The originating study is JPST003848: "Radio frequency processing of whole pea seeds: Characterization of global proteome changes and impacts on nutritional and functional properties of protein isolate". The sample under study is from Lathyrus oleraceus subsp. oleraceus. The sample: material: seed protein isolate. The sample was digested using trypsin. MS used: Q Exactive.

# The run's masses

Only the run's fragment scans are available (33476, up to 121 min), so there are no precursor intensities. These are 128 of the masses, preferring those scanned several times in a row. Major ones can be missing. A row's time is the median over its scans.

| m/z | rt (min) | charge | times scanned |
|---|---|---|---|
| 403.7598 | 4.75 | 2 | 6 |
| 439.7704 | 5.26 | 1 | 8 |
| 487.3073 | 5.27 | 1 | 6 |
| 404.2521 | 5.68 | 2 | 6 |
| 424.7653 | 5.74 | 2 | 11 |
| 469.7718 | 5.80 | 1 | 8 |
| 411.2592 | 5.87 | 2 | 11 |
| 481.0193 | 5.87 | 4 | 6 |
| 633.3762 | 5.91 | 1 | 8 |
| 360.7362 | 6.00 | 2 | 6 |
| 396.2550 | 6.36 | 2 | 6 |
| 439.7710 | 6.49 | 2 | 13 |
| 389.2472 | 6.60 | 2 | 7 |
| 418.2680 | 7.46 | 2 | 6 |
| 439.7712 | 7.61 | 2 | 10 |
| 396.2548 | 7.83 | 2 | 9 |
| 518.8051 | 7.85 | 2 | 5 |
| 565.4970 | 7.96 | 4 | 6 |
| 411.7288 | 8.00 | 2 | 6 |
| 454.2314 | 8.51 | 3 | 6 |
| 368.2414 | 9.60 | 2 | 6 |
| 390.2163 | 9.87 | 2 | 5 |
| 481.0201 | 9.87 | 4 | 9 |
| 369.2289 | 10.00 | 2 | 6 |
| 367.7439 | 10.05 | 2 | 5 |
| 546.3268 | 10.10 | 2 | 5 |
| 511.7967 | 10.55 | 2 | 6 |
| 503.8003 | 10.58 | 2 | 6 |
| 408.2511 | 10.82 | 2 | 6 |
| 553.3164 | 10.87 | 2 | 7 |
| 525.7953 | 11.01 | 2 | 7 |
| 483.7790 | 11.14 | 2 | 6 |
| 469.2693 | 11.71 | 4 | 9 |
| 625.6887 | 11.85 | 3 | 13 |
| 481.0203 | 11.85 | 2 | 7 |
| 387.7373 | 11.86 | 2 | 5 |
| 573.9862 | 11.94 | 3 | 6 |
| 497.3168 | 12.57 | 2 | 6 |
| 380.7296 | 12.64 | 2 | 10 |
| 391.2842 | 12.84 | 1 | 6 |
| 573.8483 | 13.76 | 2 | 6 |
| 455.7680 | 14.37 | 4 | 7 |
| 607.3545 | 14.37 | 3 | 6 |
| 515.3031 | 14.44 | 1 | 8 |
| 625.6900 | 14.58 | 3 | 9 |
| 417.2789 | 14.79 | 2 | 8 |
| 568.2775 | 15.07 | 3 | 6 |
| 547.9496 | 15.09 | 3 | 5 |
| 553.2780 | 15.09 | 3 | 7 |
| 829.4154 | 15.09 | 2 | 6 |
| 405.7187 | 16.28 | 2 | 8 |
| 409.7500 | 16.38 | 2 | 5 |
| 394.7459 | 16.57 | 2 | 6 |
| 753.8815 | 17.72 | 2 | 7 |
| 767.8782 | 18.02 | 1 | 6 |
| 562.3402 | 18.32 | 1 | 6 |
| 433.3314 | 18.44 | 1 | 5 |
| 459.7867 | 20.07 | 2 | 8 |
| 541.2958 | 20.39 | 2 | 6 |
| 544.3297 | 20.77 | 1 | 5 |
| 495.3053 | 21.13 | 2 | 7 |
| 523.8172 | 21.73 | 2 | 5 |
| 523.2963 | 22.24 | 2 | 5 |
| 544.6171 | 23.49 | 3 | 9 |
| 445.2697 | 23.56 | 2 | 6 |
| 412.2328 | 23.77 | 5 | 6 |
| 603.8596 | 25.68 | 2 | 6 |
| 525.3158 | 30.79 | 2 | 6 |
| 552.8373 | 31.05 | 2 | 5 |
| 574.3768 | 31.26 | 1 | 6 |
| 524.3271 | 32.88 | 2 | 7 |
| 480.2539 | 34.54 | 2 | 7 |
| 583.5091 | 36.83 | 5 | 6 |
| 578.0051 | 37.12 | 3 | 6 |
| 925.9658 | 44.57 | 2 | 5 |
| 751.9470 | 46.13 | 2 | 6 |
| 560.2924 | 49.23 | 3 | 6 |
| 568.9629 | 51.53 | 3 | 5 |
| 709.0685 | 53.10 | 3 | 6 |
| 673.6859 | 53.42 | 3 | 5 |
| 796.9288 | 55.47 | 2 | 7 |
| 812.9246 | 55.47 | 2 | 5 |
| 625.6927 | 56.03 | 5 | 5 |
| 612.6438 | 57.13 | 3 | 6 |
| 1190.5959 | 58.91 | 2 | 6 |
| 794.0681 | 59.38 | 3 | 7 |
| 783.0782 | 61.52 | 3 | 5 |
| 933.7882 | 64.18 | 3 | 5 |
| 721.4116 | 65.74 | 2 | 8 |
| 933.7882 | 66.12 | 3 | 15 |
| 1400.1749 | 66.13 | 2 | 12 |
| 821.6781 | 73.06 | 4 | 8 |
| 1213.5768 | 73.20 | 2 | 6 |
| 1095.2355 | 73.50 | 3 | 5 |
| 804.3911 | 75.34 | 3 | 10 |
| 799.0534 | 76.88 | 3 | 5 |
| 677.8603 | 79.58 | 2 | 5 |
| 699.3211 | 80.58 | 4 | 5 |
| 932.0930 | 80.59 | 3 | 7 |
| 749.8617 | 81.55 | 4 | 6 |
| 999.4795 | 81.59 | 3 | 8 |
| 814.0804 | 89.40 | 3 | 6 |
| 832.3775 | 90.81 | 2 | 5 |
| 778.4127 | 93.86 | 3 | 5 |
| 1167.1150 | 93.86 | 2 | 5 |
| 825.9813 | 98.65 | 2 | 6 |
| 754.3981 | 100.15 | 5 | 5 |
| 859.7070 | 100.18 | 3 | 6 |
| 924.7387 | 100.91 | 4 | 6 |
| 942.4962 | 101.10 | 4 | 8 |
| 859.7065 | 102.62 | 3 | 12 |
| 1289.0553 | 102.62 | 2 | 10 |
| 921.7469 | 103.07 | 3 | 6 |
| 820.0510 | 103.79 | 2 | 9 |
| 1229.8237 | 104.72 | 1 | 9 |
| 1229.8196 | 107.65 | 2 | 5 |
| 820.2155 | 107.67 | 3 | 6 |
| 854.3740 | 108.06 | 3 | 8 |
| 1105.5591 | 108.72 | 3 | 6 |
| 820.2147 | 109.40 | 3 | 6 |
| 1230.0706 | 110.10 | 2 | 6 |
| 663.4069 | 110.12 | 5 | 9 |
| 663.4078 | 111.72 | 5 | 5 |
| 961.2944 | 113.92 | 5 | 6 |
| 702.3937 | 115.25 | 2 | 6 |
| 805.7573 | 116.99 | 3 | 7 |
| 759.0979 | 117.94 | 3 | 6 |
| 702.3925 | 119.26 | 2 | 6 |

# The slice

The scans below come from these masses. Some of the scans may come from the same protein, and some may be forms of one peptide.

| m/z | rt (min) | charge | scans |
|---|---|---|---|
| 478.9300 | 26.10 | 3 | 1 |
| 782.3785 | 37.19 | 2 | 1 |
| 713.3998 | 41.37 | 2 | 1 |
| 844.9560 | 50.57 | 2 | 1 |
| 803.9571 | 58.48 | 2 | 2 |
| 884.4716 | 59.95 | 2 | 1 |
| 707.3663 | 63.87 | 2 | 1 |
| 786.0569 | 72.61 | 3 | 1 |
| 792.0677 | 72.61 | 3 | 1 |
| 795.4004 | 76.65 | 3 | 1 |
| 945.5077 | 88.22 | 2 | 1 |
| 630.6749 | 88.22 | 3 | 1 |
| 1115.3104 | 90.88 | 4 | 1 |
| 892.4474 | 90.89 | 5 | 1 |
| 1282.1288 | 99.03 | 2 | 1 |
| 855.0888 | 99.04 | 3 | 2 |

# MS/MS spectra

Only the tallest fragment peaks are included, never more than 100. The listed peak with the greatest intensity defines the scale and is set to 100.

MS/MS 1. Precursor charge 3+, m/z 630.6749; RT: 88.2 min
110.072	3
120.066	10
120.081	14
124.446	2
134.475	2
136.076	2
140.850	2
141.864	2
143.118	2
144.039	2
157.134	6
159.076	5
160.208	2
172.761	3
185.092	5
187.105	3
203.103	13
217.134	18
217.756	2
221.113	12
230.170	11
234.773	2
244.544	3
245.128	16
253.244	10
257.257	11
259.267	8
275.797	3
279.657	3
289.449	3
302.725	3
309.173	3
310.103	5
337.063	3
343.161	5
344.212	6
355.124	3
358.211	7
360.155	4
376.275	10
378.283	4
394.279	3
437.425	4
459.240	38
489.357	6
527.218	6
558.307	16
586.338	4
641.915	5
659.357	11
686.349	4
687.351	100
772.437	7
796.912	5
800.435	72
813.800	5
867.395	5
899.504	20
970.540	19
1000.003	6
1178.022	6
Assignment: [TMT6plex]-NDVELVAINDPFITT
Match confidence: 99%
Source protein: Glyceraldehyde-3-phosphate dehydrogenase (KIW84_052836, A0A9D4WR48)
Matched peaks:
y1: 120.07
imm. F: 120.08
y2-H2O: 203.10
internal-PF-CO: 217.13
y2: 221.11
cleaved tag: 230.17
internal-PF: 245.13
internal-IND: 343.16
b1: 344.21
internal-PFI: 358.21
internal-DPF: 360.16
b2: 459.24
b3: 558.31
a4: 659.36
b4: 687.35
a5: 772.44
b5: 800.44
b6: 899.50
b7: 970.54

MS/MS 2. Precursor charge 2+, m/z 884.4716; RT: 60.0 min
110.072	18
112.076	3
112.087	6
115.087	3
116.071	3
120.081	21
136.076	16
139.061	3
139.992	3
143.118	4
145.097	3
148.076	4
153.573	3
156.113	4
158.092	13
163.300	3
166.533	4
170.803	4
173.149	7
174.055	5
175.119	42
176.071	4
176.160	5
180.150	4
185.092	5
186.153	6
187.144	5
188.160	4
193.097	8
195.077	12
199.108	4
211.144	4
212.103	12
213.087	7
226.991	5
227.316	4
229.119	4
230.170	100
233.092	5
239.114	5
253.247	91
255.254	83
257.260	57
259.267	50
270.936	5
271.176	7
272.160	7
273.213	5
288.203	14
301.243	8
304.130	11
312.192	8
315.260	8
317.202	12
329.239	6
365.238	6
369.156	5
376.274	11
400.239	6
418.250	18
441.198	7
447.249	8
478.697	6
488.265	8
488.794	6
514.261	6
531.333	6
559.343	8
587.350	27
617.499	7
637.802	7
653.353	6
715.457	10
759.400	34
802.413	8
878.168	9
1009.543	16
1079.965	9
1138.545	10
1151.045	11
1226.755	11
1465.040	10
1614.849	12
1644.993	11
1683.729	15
Assignment: [TMT6plex]-STISYIDGDEGILR
Match confidence: 85%
Source protein: Citrate synthase (KIW84_055064, A0A9D4WXP9)
Matched peaks:
imm. R-NH3: 112.09
imm. Y: 136.08
y1-NH3: 158.09
y1: 175.12
cleaved tag: 230.17
y2-NH3: 271.18
y2: 288.20
b1: 317.20
b2-H2O: 400.24
b2: 418.25
b3: 531.33
y5: 587.35
y7: 759.40
b7: 1009.54

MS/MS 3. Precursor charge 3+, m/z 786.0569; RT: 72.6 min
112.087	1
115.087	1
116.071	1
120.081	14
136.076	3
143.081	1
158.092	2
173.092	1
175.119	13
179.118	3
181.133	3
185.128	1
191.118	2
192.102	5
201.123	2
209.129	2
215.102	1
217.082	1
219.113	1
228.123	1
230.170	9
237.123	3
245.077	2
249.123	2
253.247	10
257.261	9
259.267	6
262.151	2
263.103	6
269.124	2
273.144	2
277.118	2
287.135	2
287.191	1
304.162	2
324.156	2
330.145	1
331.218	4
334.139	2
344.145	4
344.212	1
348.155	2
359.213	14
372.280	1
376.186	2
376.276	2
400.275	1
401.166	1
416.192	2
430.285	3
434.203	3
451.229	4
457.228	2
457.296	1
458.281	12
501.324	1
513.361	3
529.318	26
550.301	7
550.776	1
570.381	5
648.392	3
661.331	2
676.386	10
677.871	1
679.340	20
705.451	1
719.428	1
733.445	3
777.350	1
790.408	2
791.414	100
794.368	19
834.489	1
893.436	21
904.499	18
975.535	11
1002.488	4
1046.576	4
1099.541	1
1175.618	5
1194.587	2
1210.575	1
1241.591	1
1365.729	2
Assignment: [TMT6plex]-GILGYTEDDVVSTD[Dehydrated]FVGDSR
Match confidence: 20%
Next best: [TMT6plex]-GILGYTEDDVVSTDFVGD[Dehydrated]SR - 15%
The fragments leave the site open.
Source protein: Glyceraldehyde-3-phosphate dehydrogenase (KIW84_052836, A0A9D4WR48), if the peptide is right
Matched peaks for the leading candidate:
imm. R-NH3: 112.09
imm. F: 120.08
imm. Y: 136.08
y1-NH3: 158.09
y1: 175.12
cleaved tag: 230.17
y2: 262.15
b1: 287.19
a2: 372.28
b2: 400.28
y4-H2O: 416.19
y4: 434.20
b3: 513.36
b4: 570.38
a5: 705.45
b5: 733.45
y7: 777.35
b6: 834.49

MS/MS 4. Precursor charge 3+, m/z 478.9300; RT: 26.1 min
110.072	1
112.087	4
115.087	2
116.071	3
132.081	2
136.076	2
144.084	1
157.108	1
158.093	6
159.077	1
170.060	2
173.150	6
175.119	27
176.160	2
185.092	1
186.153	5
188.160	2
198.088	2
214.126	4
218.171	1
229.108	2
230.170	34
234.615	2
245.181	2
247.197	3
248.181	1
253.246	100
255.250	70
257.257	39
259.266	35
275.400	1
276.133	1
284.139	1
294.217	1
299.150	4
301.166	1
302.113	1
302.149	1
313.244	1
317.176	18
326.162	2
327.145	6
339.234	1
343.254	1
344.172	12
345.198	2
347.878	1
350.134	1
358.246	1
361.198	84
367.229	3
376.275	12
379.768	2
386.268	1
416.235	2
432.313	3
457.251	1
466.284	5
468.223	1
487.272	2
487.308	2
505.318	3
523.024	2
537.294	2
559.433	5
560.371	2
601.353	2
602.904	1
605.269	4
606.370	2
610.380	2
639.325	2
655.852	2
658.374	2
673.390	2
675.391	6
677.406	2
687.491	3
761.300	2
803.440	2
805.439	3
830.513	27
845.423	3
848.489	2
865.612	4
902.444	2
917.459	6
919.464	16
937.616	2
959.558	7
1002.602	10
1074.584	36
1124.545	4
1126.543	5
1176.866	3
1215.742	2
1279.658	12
Assignment: [TMT6plex]-K[TMT6plex]QDEDWR
Match confidence: 85%
Source protein: 1,4-alpha-glucan-branching enzyme 1, chloroplastic/amyloplastic (SBEI, Q41058)
Matched peaks:
imm. R-NH3: 112.09
y1-H2O: 157.11
y1-NH3: 158.09
y1: 175.12
cleaved tag: 230.17
b1²⁺: 294.22
y2-NH3: 344.17
b2²⁺: 358.25
y2: 361.20
a1: 559.43
y4: 605.27
a2: 687.49
b3: 830.51
b4: 959.56
b5: 1074.58

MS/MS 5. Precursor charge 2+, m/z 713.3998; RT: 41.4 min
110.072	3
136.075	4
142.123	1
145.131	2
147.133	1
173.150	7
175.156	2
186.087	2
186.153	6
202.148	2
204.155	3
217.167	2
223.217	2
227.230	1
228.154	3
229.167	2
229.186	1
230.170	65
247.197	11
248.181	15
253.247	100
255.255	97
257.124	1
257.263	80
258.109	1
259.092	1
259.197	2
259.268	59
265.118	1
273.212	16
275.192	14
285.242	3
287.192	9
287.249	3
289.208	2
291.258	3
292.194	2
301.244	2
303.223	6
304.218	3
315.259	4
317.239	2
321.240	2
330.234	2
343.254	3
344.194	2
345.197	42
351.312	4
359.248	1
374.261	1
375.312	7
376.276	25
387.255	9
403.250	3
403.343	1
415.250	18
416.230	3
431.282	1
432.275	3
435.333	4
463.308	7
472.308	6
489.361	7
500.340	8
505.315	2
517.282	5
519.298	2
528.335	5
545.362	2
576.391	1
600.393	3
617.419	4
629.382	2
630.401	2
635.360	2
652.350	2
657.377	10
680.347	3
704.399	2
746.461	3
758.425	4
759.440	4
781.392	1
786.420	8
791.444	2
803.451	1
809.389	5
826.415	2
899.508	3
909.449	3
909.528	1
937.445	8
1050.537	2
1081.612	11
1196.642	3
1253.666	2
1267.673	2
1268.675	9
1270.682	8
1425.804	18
Assignment: [TMT6plex]-N[Deamidated]ATYEQIK[TMT6plex]
Match confidence: 99%
Source protein: Glyceraldehyde-3-phosphate dehydrogenase (KIW84_052836, A0A9D4WR48)
Matched peaks:
imm. Y: 136.08
cleaved tag: 230.17
b1: 345.20
y1-NH3: 359.25
y1: 376.28
b2: 416.23
y2: 489.36
b3: 517.28
y3-NH3: 600.39
y3: 617.42
a4: 652.35
b4: 680.35
p-H2O²⁺: 704.40
y4: 746.46
a5: 781.39
b5: 809.39
a6: 909.45
y5: 909.53
b6: 937.45
b7: 1050.54
y7: 1081.61
p: 1425.80

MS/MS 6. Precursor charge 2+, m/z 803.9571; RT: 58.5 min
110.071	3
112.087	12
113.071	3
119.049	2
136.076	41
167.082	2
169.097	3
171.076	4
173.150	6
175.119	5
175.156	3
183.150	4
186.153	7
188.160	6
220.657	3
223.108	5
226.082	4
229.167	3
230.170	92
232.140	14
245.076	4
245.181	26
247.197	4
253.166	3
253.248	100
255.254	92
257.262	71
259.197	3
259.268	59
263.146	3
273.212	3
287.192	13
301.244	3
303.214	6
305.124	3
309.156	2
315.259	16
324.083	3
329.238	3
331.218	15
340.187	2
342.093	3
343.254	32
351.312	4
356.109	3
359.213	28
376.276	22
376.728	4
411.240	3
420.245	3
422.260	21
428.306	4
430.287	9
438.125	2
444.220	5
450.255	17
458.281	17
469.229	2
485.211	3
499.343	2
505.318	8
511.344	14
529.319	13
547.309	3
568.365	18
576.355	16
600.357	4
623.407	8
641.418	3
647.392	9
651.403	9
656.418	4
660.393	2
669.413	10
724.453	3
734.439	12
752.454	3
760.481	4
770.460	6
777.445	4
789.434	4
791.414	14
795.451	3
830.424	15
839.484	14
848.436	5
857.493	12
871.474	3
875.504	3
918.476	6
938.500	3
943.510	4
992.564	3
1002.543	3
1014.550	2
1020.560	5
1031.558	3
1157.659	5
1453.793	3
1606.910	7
Assignment: [TMT6plex]-GYPIEELAEK[TMT6plex]
Match confidence: 99%
Source protein: Citrate synthase (KIW84_055064, A0A9D4WXP9)
Matched peaks:
imm. Y: 136.08
cleaved tag: 230.17
a1: 259.20
b1: 287.19
y1: 376.28
a2: 422.26
b2: 450.26
y2: 505.32
b3: 547.31
y3: 576.36
b4: 660.39
b5: 789.43
p-NH3²⁺: 795.45
b6: 918.48
b7: 1031.56
y8: 1157.66
p: 1606.91

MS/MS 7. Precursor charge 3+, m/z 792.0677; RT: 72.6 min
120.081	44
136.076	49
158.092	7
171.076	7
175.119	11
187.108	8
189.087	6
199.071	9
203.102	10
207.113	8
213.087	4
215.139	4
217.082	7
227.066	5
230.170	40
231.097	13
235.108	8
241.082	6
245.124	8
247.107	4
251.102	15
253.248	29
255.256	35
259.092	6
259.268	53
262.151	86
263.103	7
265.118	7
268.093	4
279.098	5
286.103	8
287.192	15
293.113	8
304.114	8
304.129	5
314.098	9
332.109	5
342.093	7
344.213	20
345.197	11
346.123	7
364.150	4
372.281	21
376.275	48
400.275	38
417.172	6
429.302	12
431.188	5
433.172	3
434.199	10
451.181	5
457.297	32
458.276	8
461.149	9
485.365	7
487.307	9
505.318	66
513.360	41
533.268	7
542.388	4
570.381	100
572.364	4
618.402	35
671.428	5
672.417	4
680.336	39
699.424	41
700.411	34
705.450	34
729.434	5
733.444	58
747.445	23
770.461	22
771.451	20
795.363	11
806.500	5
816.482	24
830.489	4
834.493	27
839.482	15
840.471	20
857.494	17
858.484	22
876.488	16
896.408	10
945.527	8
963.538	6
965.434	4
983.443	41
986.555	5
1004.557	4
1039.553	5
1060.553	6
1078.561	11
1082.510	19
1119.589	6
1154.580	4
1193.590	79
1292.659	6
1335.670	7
Assignment: [TMT6plex]-GILGYTEDDVVSTDFVGDSR
Match confidence: 90%
Source protein: Glyceraldehyde-3-phosphate dehydrogenase (KIW84_052836, A0A9D4WR48)
Matched peaks:
imm. F: 120.08
imm. Y: 136.08
y1-NH3: 158.09
internal-ST-H2O: 171.08
y1: 175.12
internal-VS: 187.11
internal-ST: 189.09
internal-TD-H2O: 199.07
internal-TE-CO: 203.10
internal-TE-H2O: 213.09
internal-TD: 217.08
cleaved tag: 230.17
internal-TE: 231.10
internal-DF-CO: 235.11
y2-NH3: 245.12
internal-YT-H2O: 247.11
y2: 262.15
internal-DF: 263.10
internal-YT: 265.12
internal-STD-H2O: 286.10
b1: 287.19
internal-STD: 304.11
internal-TED: 346.12
internal-TDF: 364.15
a2: 372.28
b2: 400.28
y4-NH3: 417.17
y4: 434.20
internal-GYTE: 451.18
internal-TEDD: 461.15
a3: 485.37
b3: 513.36
y5: 533.27
a4: 542.39
b4: 570.38
y6: 680.34
a5: 705.45
b5: 733.44
y7: 795.36
a6: 806.50
b6-H2O: 816.48
b6: 834.49
y8: 896.41
b7-H2O: 945.53
b7: 963.54
y9-H2O: 965.43
y9: 983.44
b8-H2O: 1060.55
b8: 1078.56
y10: 1082.51
b9: 1193.59
b10: 1292.66

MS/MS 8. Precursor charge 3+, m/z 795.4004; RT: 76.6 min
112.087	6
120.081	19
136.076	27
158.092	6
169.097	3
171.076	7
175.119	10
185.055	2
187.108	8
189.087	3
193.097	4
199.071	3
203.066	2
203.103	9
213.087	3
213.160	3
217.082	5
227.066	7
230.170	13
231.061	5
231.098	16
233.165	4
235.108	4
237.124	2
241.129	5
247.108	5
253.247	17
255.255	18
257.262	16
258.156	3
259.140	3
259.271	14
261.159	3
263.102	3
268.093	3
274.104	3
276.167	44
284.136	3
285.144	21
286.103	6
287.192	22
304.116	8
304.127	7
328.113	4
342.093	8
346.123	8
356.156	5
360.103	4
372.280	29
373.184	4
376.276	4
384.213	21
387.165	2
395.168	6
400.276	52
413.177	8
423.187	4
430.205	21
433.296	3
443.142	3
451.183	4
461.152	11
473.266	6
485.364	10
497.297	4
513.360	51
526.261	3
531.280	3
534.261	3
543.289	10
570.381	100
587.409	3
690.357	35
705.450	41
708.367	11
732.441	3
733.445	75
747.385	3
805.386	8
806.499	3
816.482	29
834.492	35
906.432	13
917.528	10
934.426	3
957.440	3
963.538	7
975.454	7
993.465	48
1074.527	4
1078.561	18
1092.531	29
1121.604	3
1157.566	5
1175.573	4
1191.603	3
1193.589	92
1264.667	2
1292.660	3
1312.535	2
Assignment: [TMT6plex]-GILGYTEDDVVPTDFVGDSR
Match confidence: 99%
Source protein: a variant or close relative of Glyceraldehyde-3-phosphate dehydrogenase (KIW84_052836, A0A9D4WR48)
Matched peaks:
imm. R-NH3: 112.09
imm. F: 120.08
imm. Y: 136.08
y1-NH3: 158.09
y1: 175.12
internal-DS-H2O: 185.06
internal-TD-CO: 189.09
internal-TD-H2O: 199.07
internal-DS: 203.07
internal-TE-CO: 203.10
internal-TE-H2O: 213.09
internal-TD: 217.08
cleaved tag: 230.17
internal-DD: 231.06
internal-TE: 231.10
internal-DF-CO: 235.11
internal-DF: 263.10
b1: 287.19
internal-TED-H2O: 328.11
internal-EDD-H2O: 342.09
internal-TED: 346.12
internal-EDD: 360.10
a2: 372.28
b2: 400.28
internal-GYTE: 451.18
internal-TEDD: 461.15
a3: 485.36
b3: 513.36
b4: 570.38
a5: 705.45
b5: 733.45
a6: 806.50
b6-H2O: 816.48
b6: 834.49
b7: 963.54
y9-H2O: 975.45
y9: 993.47
y10-H2O: 1074.53
b8: 1078.56
y10: 1092.53
b9-H2O: 1175.57
y11: 1191.60
b9: 1193.59
a10: 1264.67
b10: 1292.66

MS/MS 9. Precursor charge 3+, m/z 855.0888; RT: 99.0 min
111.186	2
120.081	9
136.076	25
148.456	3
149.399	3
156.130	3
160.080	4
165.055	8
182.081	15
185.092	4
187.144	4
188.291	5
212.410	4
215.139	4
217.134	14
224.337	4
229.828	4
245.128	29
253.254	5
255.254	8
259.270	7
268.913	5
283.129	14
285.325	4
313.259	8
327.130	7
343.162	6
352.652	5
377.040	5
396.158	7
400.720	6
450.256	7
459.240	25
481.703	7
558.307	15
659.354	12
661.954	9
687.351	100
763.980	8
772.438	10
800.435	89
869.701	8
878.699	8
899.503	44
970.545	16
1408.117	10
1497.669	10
Relative to scan 1, the neutral mass is about 673.24 Da heavier. Shared peaks include that scan's b2, b3, b4, b5, b6 and b7.
Assignment: [TMT6plex]-NDVELVAINDPFITTDYMTY
Match confidence: 90%
Source protein: Glyceraldehyde-3-phosphate dehydrogenase (KIW84_052836, A0A9D4WR48)
Matched peaks:
imm. F: 120.08
imm. Y: 136.08
y1: 182.08
internal-IT-CO: 187.14
internal-IT: 215.14
internal-PF-CO: 217.13
internal-PF: 245.13
y2: 283.13
internal-NDP: 327.13
internal-IND: 343.16
y3-H2O: 396.16
b2: 459.24
b3: 558.31
a4: 659.35
b4: 687.35
a5: 772.44
b5: 800.44
b6: 899.50
b7: 970.55

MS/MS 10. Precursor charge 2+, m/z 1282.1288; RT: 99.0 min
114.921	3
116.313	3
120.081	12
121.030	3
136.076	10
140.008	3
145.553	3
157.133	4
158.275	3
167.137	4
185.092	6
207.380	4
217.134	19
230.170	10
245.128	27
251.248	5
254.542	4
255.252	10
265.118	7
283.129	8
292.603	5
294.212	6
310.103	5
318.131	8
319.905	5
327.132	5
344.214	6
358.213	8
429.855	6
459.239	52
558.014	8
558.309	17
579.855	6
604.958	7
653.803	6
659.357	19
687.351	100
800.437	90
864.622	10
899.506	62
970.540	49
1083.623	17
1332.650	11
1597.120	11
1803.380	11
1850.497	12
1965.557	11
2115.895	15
The same neutral mass as scan 9, in a different charge state and at about the same time. Shared peaks include that scan's b2, b3, b4, b5, b6, b7 and y2.
Assignment: [TMT6plex]-NDVELVAINDPFITTDYMTY
Match confidence: 90%
Source protein: Glyceraldehyde-3-phosphate dehydrogenase (KIW84_052836, A0A9D4WR48)
Matched peaks:
imm. F: 120.08
imm. Y: 136.08
internal-PF-CO: 217.13
cleaved tag: 230.17
internal-PF: 245.13
y2-H2O: 265.12
y2: 283.13
internal-TTD: 318.13
internal-NDP: 327.13
b1: 344.21
internal-PFI: 358.21
b2: 459.24
b3: 558.31
a4: 659.36
b4: 687.35
b5: 800.44
b6: 899.51
b7: 970.54
b8: 1083.62

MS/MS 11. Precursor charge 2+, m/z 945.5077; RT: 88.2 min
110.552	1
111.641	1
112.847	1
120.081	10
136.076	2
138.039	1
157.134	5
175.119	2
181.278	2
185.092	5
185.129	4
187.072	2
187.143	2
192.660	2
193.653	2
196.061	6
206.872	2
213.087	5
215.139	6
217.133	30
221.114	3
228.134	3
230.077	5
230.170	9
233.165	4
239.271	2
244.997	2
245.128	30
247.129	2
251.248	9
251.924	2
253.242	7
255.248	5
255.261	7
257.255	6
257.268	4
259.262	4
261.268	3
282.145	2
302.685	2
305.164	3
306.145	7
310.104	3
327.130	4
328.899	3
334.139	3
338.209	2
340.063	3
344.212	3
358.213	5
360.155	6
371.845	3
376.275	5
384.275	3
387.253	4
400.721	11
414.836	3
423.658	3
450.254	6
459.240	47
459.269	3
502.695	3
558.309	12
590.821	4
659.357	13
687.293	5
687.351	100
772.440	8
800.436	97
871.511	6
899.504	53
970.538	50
The same neutral mass as scan 1, in a different charge state and at about the same time. Recurring here: scan 1's b1, b2, b3, b4, b5, b6, b7 and y2.
Assignment: [TMT6plex]-NDVELVAINDPFITT
Match confidence: 99%
Source protein: Glyceraldehyde-3-phosphate dehydrogenase (KIW84_052836, A0A9D4WR48)
Matched peaks:
imm. F: 120.08
internal-AI-CO: 157.13
internal-DP-CO: 185.09
internal-AI: 185.13
internal-IT-CO: 187.14
internal-DP: 213.09
internal-IT: 215.14
internal-PF-CO: 217.13
y2: 221.11
internal-IN: 228.13
internal-ND: 230.08
cleaved tag: 230.17
internal-PF: 245.13
internal-NDP: 327.13
b1: 344.21
internal-PFI: 358.21
internal-DPF: 360.16
b2: 459.24
b3: 558.31
a4: 659.36
b4: 687.35
a5: 772.44
b5: 800.44
a6: 871.51
b6: 899.50
b7: 970.54

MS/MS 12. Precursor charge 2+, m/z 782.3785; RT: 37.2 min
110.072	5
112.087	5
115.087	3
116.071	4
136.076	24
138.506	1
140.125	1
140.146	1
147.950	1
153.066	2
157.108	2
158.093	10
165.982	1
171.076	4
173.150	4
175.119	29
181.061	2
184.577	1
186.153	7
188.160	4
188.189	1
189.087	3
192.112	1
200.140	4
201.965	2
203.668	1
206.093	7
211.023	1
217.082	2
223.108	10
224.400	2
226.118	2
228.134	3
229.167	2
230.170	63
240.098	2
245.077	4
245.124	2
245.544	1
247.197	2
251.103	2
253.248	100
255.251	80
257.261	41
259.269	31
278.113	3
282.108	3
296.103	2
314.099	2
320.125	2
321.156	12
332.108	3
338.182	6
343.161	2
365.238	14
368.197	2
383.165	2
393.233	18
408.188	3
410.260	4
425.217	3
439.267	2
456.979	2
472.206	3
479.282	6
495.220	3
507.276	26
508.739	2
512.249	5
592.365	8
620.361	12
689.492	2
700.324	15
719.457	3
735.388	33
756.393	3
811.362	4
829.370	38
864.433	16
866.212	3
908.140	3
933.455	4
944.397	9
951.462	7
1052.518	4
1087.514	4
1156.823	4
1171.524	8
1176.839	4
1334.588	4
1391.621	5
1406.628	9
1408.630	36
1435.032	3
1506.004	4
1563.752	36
Assignment: [TMT6plex]-YNIDESTSSYR
Match confidence: 99%
Source protein: 1,4-alpha-glucan-branching enzyme 1, chloroplastic/amyloplastic (SBEI, Q41058)
Matched peaks:
imm. R-NH3: 112.09
imm. Y: 136.08
y1-H2O: 157.11
y1-NH3: 158.09
y1: 175.12
cleaved tag: 230.17
internal-DES-H2O: 314.10
y2-NH3: 321.16
internal-DES: 332.11
y2: 338.18
internal-NID: 343.16
a1: 365.24
b1: 393.23
y3-NH3: 408.19
y3: 425.22
internal-NIDE: 472.21
a2: 479.28
y4-NH3: 495.22
b2: 507.28
y4: 512.25
a3: 592.37
b3: 620.36
y6: 700.32
b4: 735.39
y7-H2O: 811.36
y7: 829.37
b5: 864.43
b6-H2O: 933.46
y8: 944.40
b6: 951.46
b7: 1052.52
y10: 1171.52
p: 1563.75

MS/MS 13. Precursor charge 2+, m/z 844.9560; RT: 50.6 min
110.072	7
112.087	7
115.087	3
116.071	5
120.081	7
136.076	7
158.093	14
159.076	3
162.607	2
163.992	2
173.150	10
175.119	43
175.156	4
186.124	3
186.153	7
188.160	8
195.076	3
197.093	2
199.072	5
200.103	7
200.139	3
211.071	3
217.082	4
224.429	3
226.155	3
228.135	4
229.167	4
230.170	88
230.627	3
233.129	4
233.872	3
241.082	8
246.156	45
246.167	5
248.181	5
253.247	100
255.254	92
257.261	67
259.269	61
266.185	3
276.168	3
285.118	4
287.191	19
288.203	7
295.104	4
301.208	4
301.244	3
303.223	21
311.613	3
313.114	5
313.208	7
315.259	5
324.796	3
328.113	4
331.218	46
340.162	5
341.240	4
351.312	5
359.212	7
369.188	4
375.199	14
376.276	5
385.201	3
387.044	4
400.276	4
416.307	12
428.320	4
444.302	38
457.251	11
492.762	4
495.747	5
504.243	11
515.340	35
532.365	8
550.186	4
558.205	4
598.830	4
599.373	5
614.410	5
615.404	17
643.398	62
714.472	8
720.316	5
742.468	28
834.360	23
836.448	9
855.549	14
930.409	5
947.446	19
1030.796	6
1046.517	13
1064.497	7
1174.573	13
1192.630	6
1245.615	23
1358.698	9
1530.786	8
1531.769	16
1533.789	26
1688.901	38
Assignment: [TMT6plex]-TLAQVIGGSEEEAR
Match confidence: 99%
Source protein: MORF/ORRM1/DAG-like MORF domain-containing protein (KIW84_056708, A0A9D4X185)
Matched peaks:
imm. R-NH3: 112.09
y1-NH3: 158.09
y1: 175.12
internal-IGG: 228.14
cleaved tag: 230.17
y2: 246.16
a1: 303.22
b1: 331.22
y3: 375.20
a2: 416.31
b2: 444.30
y4: 504.24
b3: 515.34
a4: 615.40
b4: 643.40
a5: 714.47
y6: 720.32
b5: 742.47
y8: 834.36
p-NH3²⁺: 836.45
b6: 855.55
y9-NH3: 930.41
y9: 947.45
y10: 1046.52
y11: 1174.57
y12: 1245.62
y13: 1358.70
p: 1688.90

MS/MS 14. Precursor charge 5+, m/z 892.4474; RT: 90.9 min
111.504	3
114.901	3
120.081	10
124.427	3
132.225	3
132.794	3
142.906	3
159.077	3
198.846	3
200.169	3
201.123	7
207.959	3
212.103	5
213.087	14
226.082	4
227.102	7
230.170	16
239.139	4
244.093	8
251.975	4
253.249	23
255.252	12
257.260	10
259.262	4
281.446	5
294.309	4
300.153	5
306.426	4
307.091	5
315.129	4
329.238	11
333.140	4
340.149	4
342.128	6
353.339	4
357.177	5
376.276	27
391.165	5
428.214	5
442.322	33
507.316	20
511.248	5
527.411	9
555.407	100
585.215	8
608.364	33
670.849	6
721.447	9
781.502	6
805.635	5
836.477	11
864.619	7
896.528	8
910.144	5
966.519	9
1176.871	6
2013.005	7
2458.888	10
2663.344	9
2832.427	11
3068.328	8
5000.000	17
Assignment: [TMT6plex]-VLIPEDQDNSVSLADQLENPDITSEDAQNLEDLTMK[TMT6plex]
Match confidence: 90%
Source protein: 1,4-alpha-glucan-branching enzyme 1, chloroplastic/amyloplastic (SBEI, Q41058)
Matched peaks:
internal-SL: 201.12
internal-NP: 212.10
internal-PD: 213.09
internal-PE: 227.10
cleaved tag: 230.17
internal-DQ: 244.09
internal-LAD: 300.15
internal-ADQ: 315.13
b1: 329.24
internal-PED: 342.13
internal-DQL: 357.18
y1: 376.28
internal-LADQ: 428.21
b2: 442.32
y2: 507.32
a3: 527.41
b3: 555.41
internal-PEDQD: 585.22
y3: 608.36
y4: 721.45
b5: 781.50
y5: 836.48
b6: 896.53

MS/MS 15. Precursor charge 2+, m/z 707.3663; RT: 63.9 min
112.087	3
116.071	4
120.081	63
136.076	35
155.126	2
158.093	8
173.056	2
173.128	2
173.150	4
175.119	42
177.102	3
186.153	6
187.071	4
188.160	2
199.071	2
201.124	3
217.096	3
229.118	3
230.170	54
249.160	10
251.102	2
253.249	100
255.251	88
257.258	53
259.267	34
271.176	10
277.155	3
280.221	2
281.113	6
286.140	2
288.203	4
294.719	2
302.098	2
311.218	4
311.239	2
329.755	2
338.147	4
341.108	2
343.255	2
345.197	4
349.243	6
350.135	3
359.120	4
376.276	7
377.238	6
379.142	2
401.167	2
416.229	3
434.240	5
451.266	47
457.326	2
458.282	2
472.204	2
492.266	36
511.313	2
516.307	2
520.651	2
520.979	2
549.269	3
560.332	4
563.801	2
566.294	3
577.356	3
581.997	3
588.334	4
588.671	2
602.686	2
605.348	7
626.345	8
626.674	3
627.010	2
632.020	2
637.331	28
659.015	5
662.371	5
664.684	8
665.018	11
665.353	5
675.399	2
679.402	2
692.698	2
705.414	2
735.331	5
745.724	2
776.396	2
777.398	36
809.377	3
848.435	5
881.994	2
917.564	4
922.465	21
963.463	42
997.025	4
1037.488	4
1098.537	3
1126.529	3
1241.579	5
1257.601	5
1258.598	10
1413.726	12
Assignment: [TMT6plex]-FDLGDADYLR
Match confidence: 99%
Source protein: 1,4-alpha-glucan-branching enzyme 1, chloroplastic/amyloplastic (SBEI, Q41058)
Matched peaks:
imm. R-NH3: 112.09
imm. F: 120.08
imm. Y: 136.08
y1-NH3: 158.09
internal-GD: 173.06
y1: 175.12
internal-DA: 187.07
internal-DL-CO: 201.12
internal-DL: 229.12
cleaved tag: 230.17
internal-YL-CO: 249.16
y2-NH3: 271.18
internal-YL: 277.16
internal-DLG: 286.14
y2: 288.20
internal-DAD: 302.10
a1: 349.24
internal-ADY: 350.14
internal-GDAD: 359.12
b1: 377.24
internal-DLGD: 401.17
y3-NH3: 434.24
y3: 451.27
b2: 492.27
y4-NH3: 549.27
y4: 566.29
a3: 577.36
b3: 605.35
y5: 637.33
b4: 662.37
y6-NH3: 735.33
b5: 777.40
y7: 809.38
b6: 848.44
y8: 922.47
b7: 963.46
y9: 1037.49
a8: 1098.54
b8: 1126.53
p: 1413.73

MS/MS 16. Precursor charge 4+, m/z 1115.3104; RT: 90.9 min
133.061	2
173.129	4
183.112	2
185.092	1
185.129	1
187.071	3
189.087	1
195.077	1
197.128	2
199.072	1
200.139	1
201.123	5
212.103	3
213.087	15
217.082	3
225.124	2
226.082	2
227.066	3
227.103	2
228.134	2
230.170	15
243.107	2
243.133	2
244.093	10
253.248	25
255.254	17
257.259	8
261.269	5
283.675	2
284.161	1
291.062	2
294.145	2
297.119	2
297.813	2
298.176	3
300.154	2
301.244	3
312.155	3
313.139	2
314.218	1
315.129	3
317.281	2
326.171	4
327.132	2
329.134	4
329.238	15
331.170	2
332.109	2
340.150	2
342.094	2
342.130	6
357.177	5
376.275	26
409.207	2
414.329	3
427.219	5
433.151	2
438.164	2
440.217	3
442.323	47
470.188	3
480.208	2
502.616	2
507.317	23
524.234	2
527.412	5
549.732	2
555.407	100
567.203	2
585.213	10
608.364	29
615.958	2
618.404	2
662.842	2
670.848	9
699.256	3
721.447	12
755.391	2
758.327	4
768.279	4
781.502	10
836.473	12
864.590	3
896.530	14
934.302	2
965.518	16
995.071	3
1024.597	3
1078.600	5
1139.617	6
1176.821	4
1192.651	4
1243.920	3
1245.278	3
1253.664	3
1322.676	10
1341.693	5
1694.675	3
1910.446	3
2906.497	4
The same neutral mass as scan 14, at another charge and at about the same time. Shared peaks include that scan's b3, b5, b6, y1, y2, y3, y4 and y5.
Assignment: [TMT6plex]-VLIPEDQDNSVSLADQLENPDITSEDAQNLEDLTMK[TMT6plex]
Match confidence: 90%
Source protein: 1,4-alpha-glucan-branching enzyme 1, chloroplastic/amyloplastic (SBEI, Q41058)
Matched peaks:
internal-SL-CO: 173.13
internal-SL-H2O: 183.11
internal-PD-CO: 185.09
internal-LA: 185.13
internal-AD: 187.07
internal-TS: 189.09
internal-SE-H2O: 199.07
internal-NL-CO: 200.14
internal-SL: 201.12
internal-NP: 212.10
internal-PD: 213.09
internal-SE: 217.08
internal-LE-H2O: 225.12
internal-PE: 227.10
internal-NL: 228.13
cleaved tag: 230.17
internal-QN: 243.11
internal-LE: 243.13
internal-DQ: 244.09
internal-LAD: 300.15
a1: 301.24
internal-ADQ: 315.13
internal-PDI: 326.17
internal-NPD: 327.13
b1: 329.24
internal-SED: 332.11
internal-PED: 342.13
internal-DQL: 357.18
y1: 376.28
a2: 414.33
internal-PDIT: 427.22
internal-NPDI: 440.22
b2: 442.32
internal-PEDQ: 470.19
y2: 507.32
a3: 527.41
b3: 555.41
internal-PEDQD: 585.21
y3: 608.36
internal-PEDQDN: 699.26
y4: 721.45
b5: 781.50
y5: 836.47
b6: 896.53
y6: 965.52
b7: 1024.60
y7: 1078.60
b8: 1139.62
y8: 1192.65
b9: 1253.66
b10-H2O: 1322.68

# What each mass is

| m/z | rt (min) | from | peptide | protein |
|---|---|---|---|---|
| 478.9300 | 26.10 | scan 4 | [TMT6plex]-K[TMT6plex]QDEDWR | SBEI |
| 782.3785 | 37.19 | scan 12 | [TMT6plex]-YNIDESTSSYR | SBEI |
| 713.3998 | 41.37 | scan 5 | [TMT6plex]-N[Deamidated]ATYEQIK[TMT6plex] | Glyceraldehyde-3-phosphate dehydrogenase (A0A9D4WR48) |
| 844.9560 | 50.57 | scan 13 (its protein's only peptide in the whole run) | [TMT6plex]-TLAQVIGGSEEEAR | MORF/ORRM1/DAG-like MORF domain-containing protein (A0A9D4X185) (rests on one peptide) |
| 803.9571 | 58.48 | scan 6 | [TMT6plex]-GYPIEELAEK[TMT6plex] | Citrate synthase (A0A9D4WXP9) |
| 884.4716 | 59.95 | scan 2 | [TMT6plex]-STISYIDGDEGILR | Citrate synthase (A0A9D4WXP9) |
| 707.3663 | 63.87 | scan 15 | [TMT6plex]-FDLGDADYLR | SBEI |
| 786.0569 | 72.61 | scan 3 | [TMT6plex]-GILGYTEDDVVSTD[Dehydrated]FVGDSR (only a guess) | Glyceraldehyde-3-phosphate dehydrogenase (A0A9D4WR48), if the peptide is right |
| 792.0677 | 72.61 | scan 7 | [TMT6plex]-GILGYTEDDVVSTDFVGDSR | Glyceraldehyde-3-phosphate dehydrogenase (A0A9D4WR48) |
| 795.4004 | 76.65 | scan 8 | [TMT6plex]-GILGYTEDDVVPTDFVGDSR | a variant or close relative of Glyceraldehyde-3-phosphate dehydrogenase (A0A9D4WR48) |
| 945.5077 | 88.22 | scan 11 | [TMT6plex]-NDVELVAINDPFITT | Glyceraldehyde-3-phosphate dehydrogenase (A0A9D4WR48) |
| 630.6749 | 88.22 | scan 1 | [TMT6plex]-NDVELVAINDPFITT | Glyceraldehyde-3-phosphate dehydrogenase (A0A9D4WR48) |
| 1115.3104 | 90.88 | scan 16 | [TMT6plex]-VLIPEDQDNSVSLADQLENPDITSEDAQNLEDLTMK[TMT6plex] | SBEI |
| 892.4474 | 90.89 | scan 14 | [TMT6plex]-VLIPEDQDNSVSLADQLENPDITSEDAQNLEDLTMK[TMT6plex] | SBEI |
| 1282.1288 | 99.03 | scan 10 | [TMT6plex]-NDVELVAINDPFITTDYMTY | Glyceraldehyde-3-phosphate dehydrogenase (A0A9D4WR48) |
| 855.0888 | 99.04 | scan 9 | [TMT6plex]-NDVELVAINDPFITTDYMTY | Glyceraldehyde-3-phosphate dehydrogenase (A0A9D4WR48) |

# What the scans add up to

- Scans 1, 5, 7, 8, 9, 10 and 11: 5 peptides of Glyceraldehyde-3-phosphate dehydrogenase (KIW84_052836, A0A9D4WR48) or of its close relatives. Scan 3 may belong here too.
- Scans 2 and 6: 2 peptides of Citrate synthase (KIW84_055064, A0A9D4WXP9). These scans cover residues 124-137 and 140-149 of its 530 residues.
- Scans 4, 12, 14, 15 and 16: 4 peptides of 1,4-alpha-glucan-branching enzyme 1, chloroplastic/amyloplastic (SBEI, Q41058). These scans cover residues 67-102, 107-117, 586-592 and 714-723 of its 922 residues.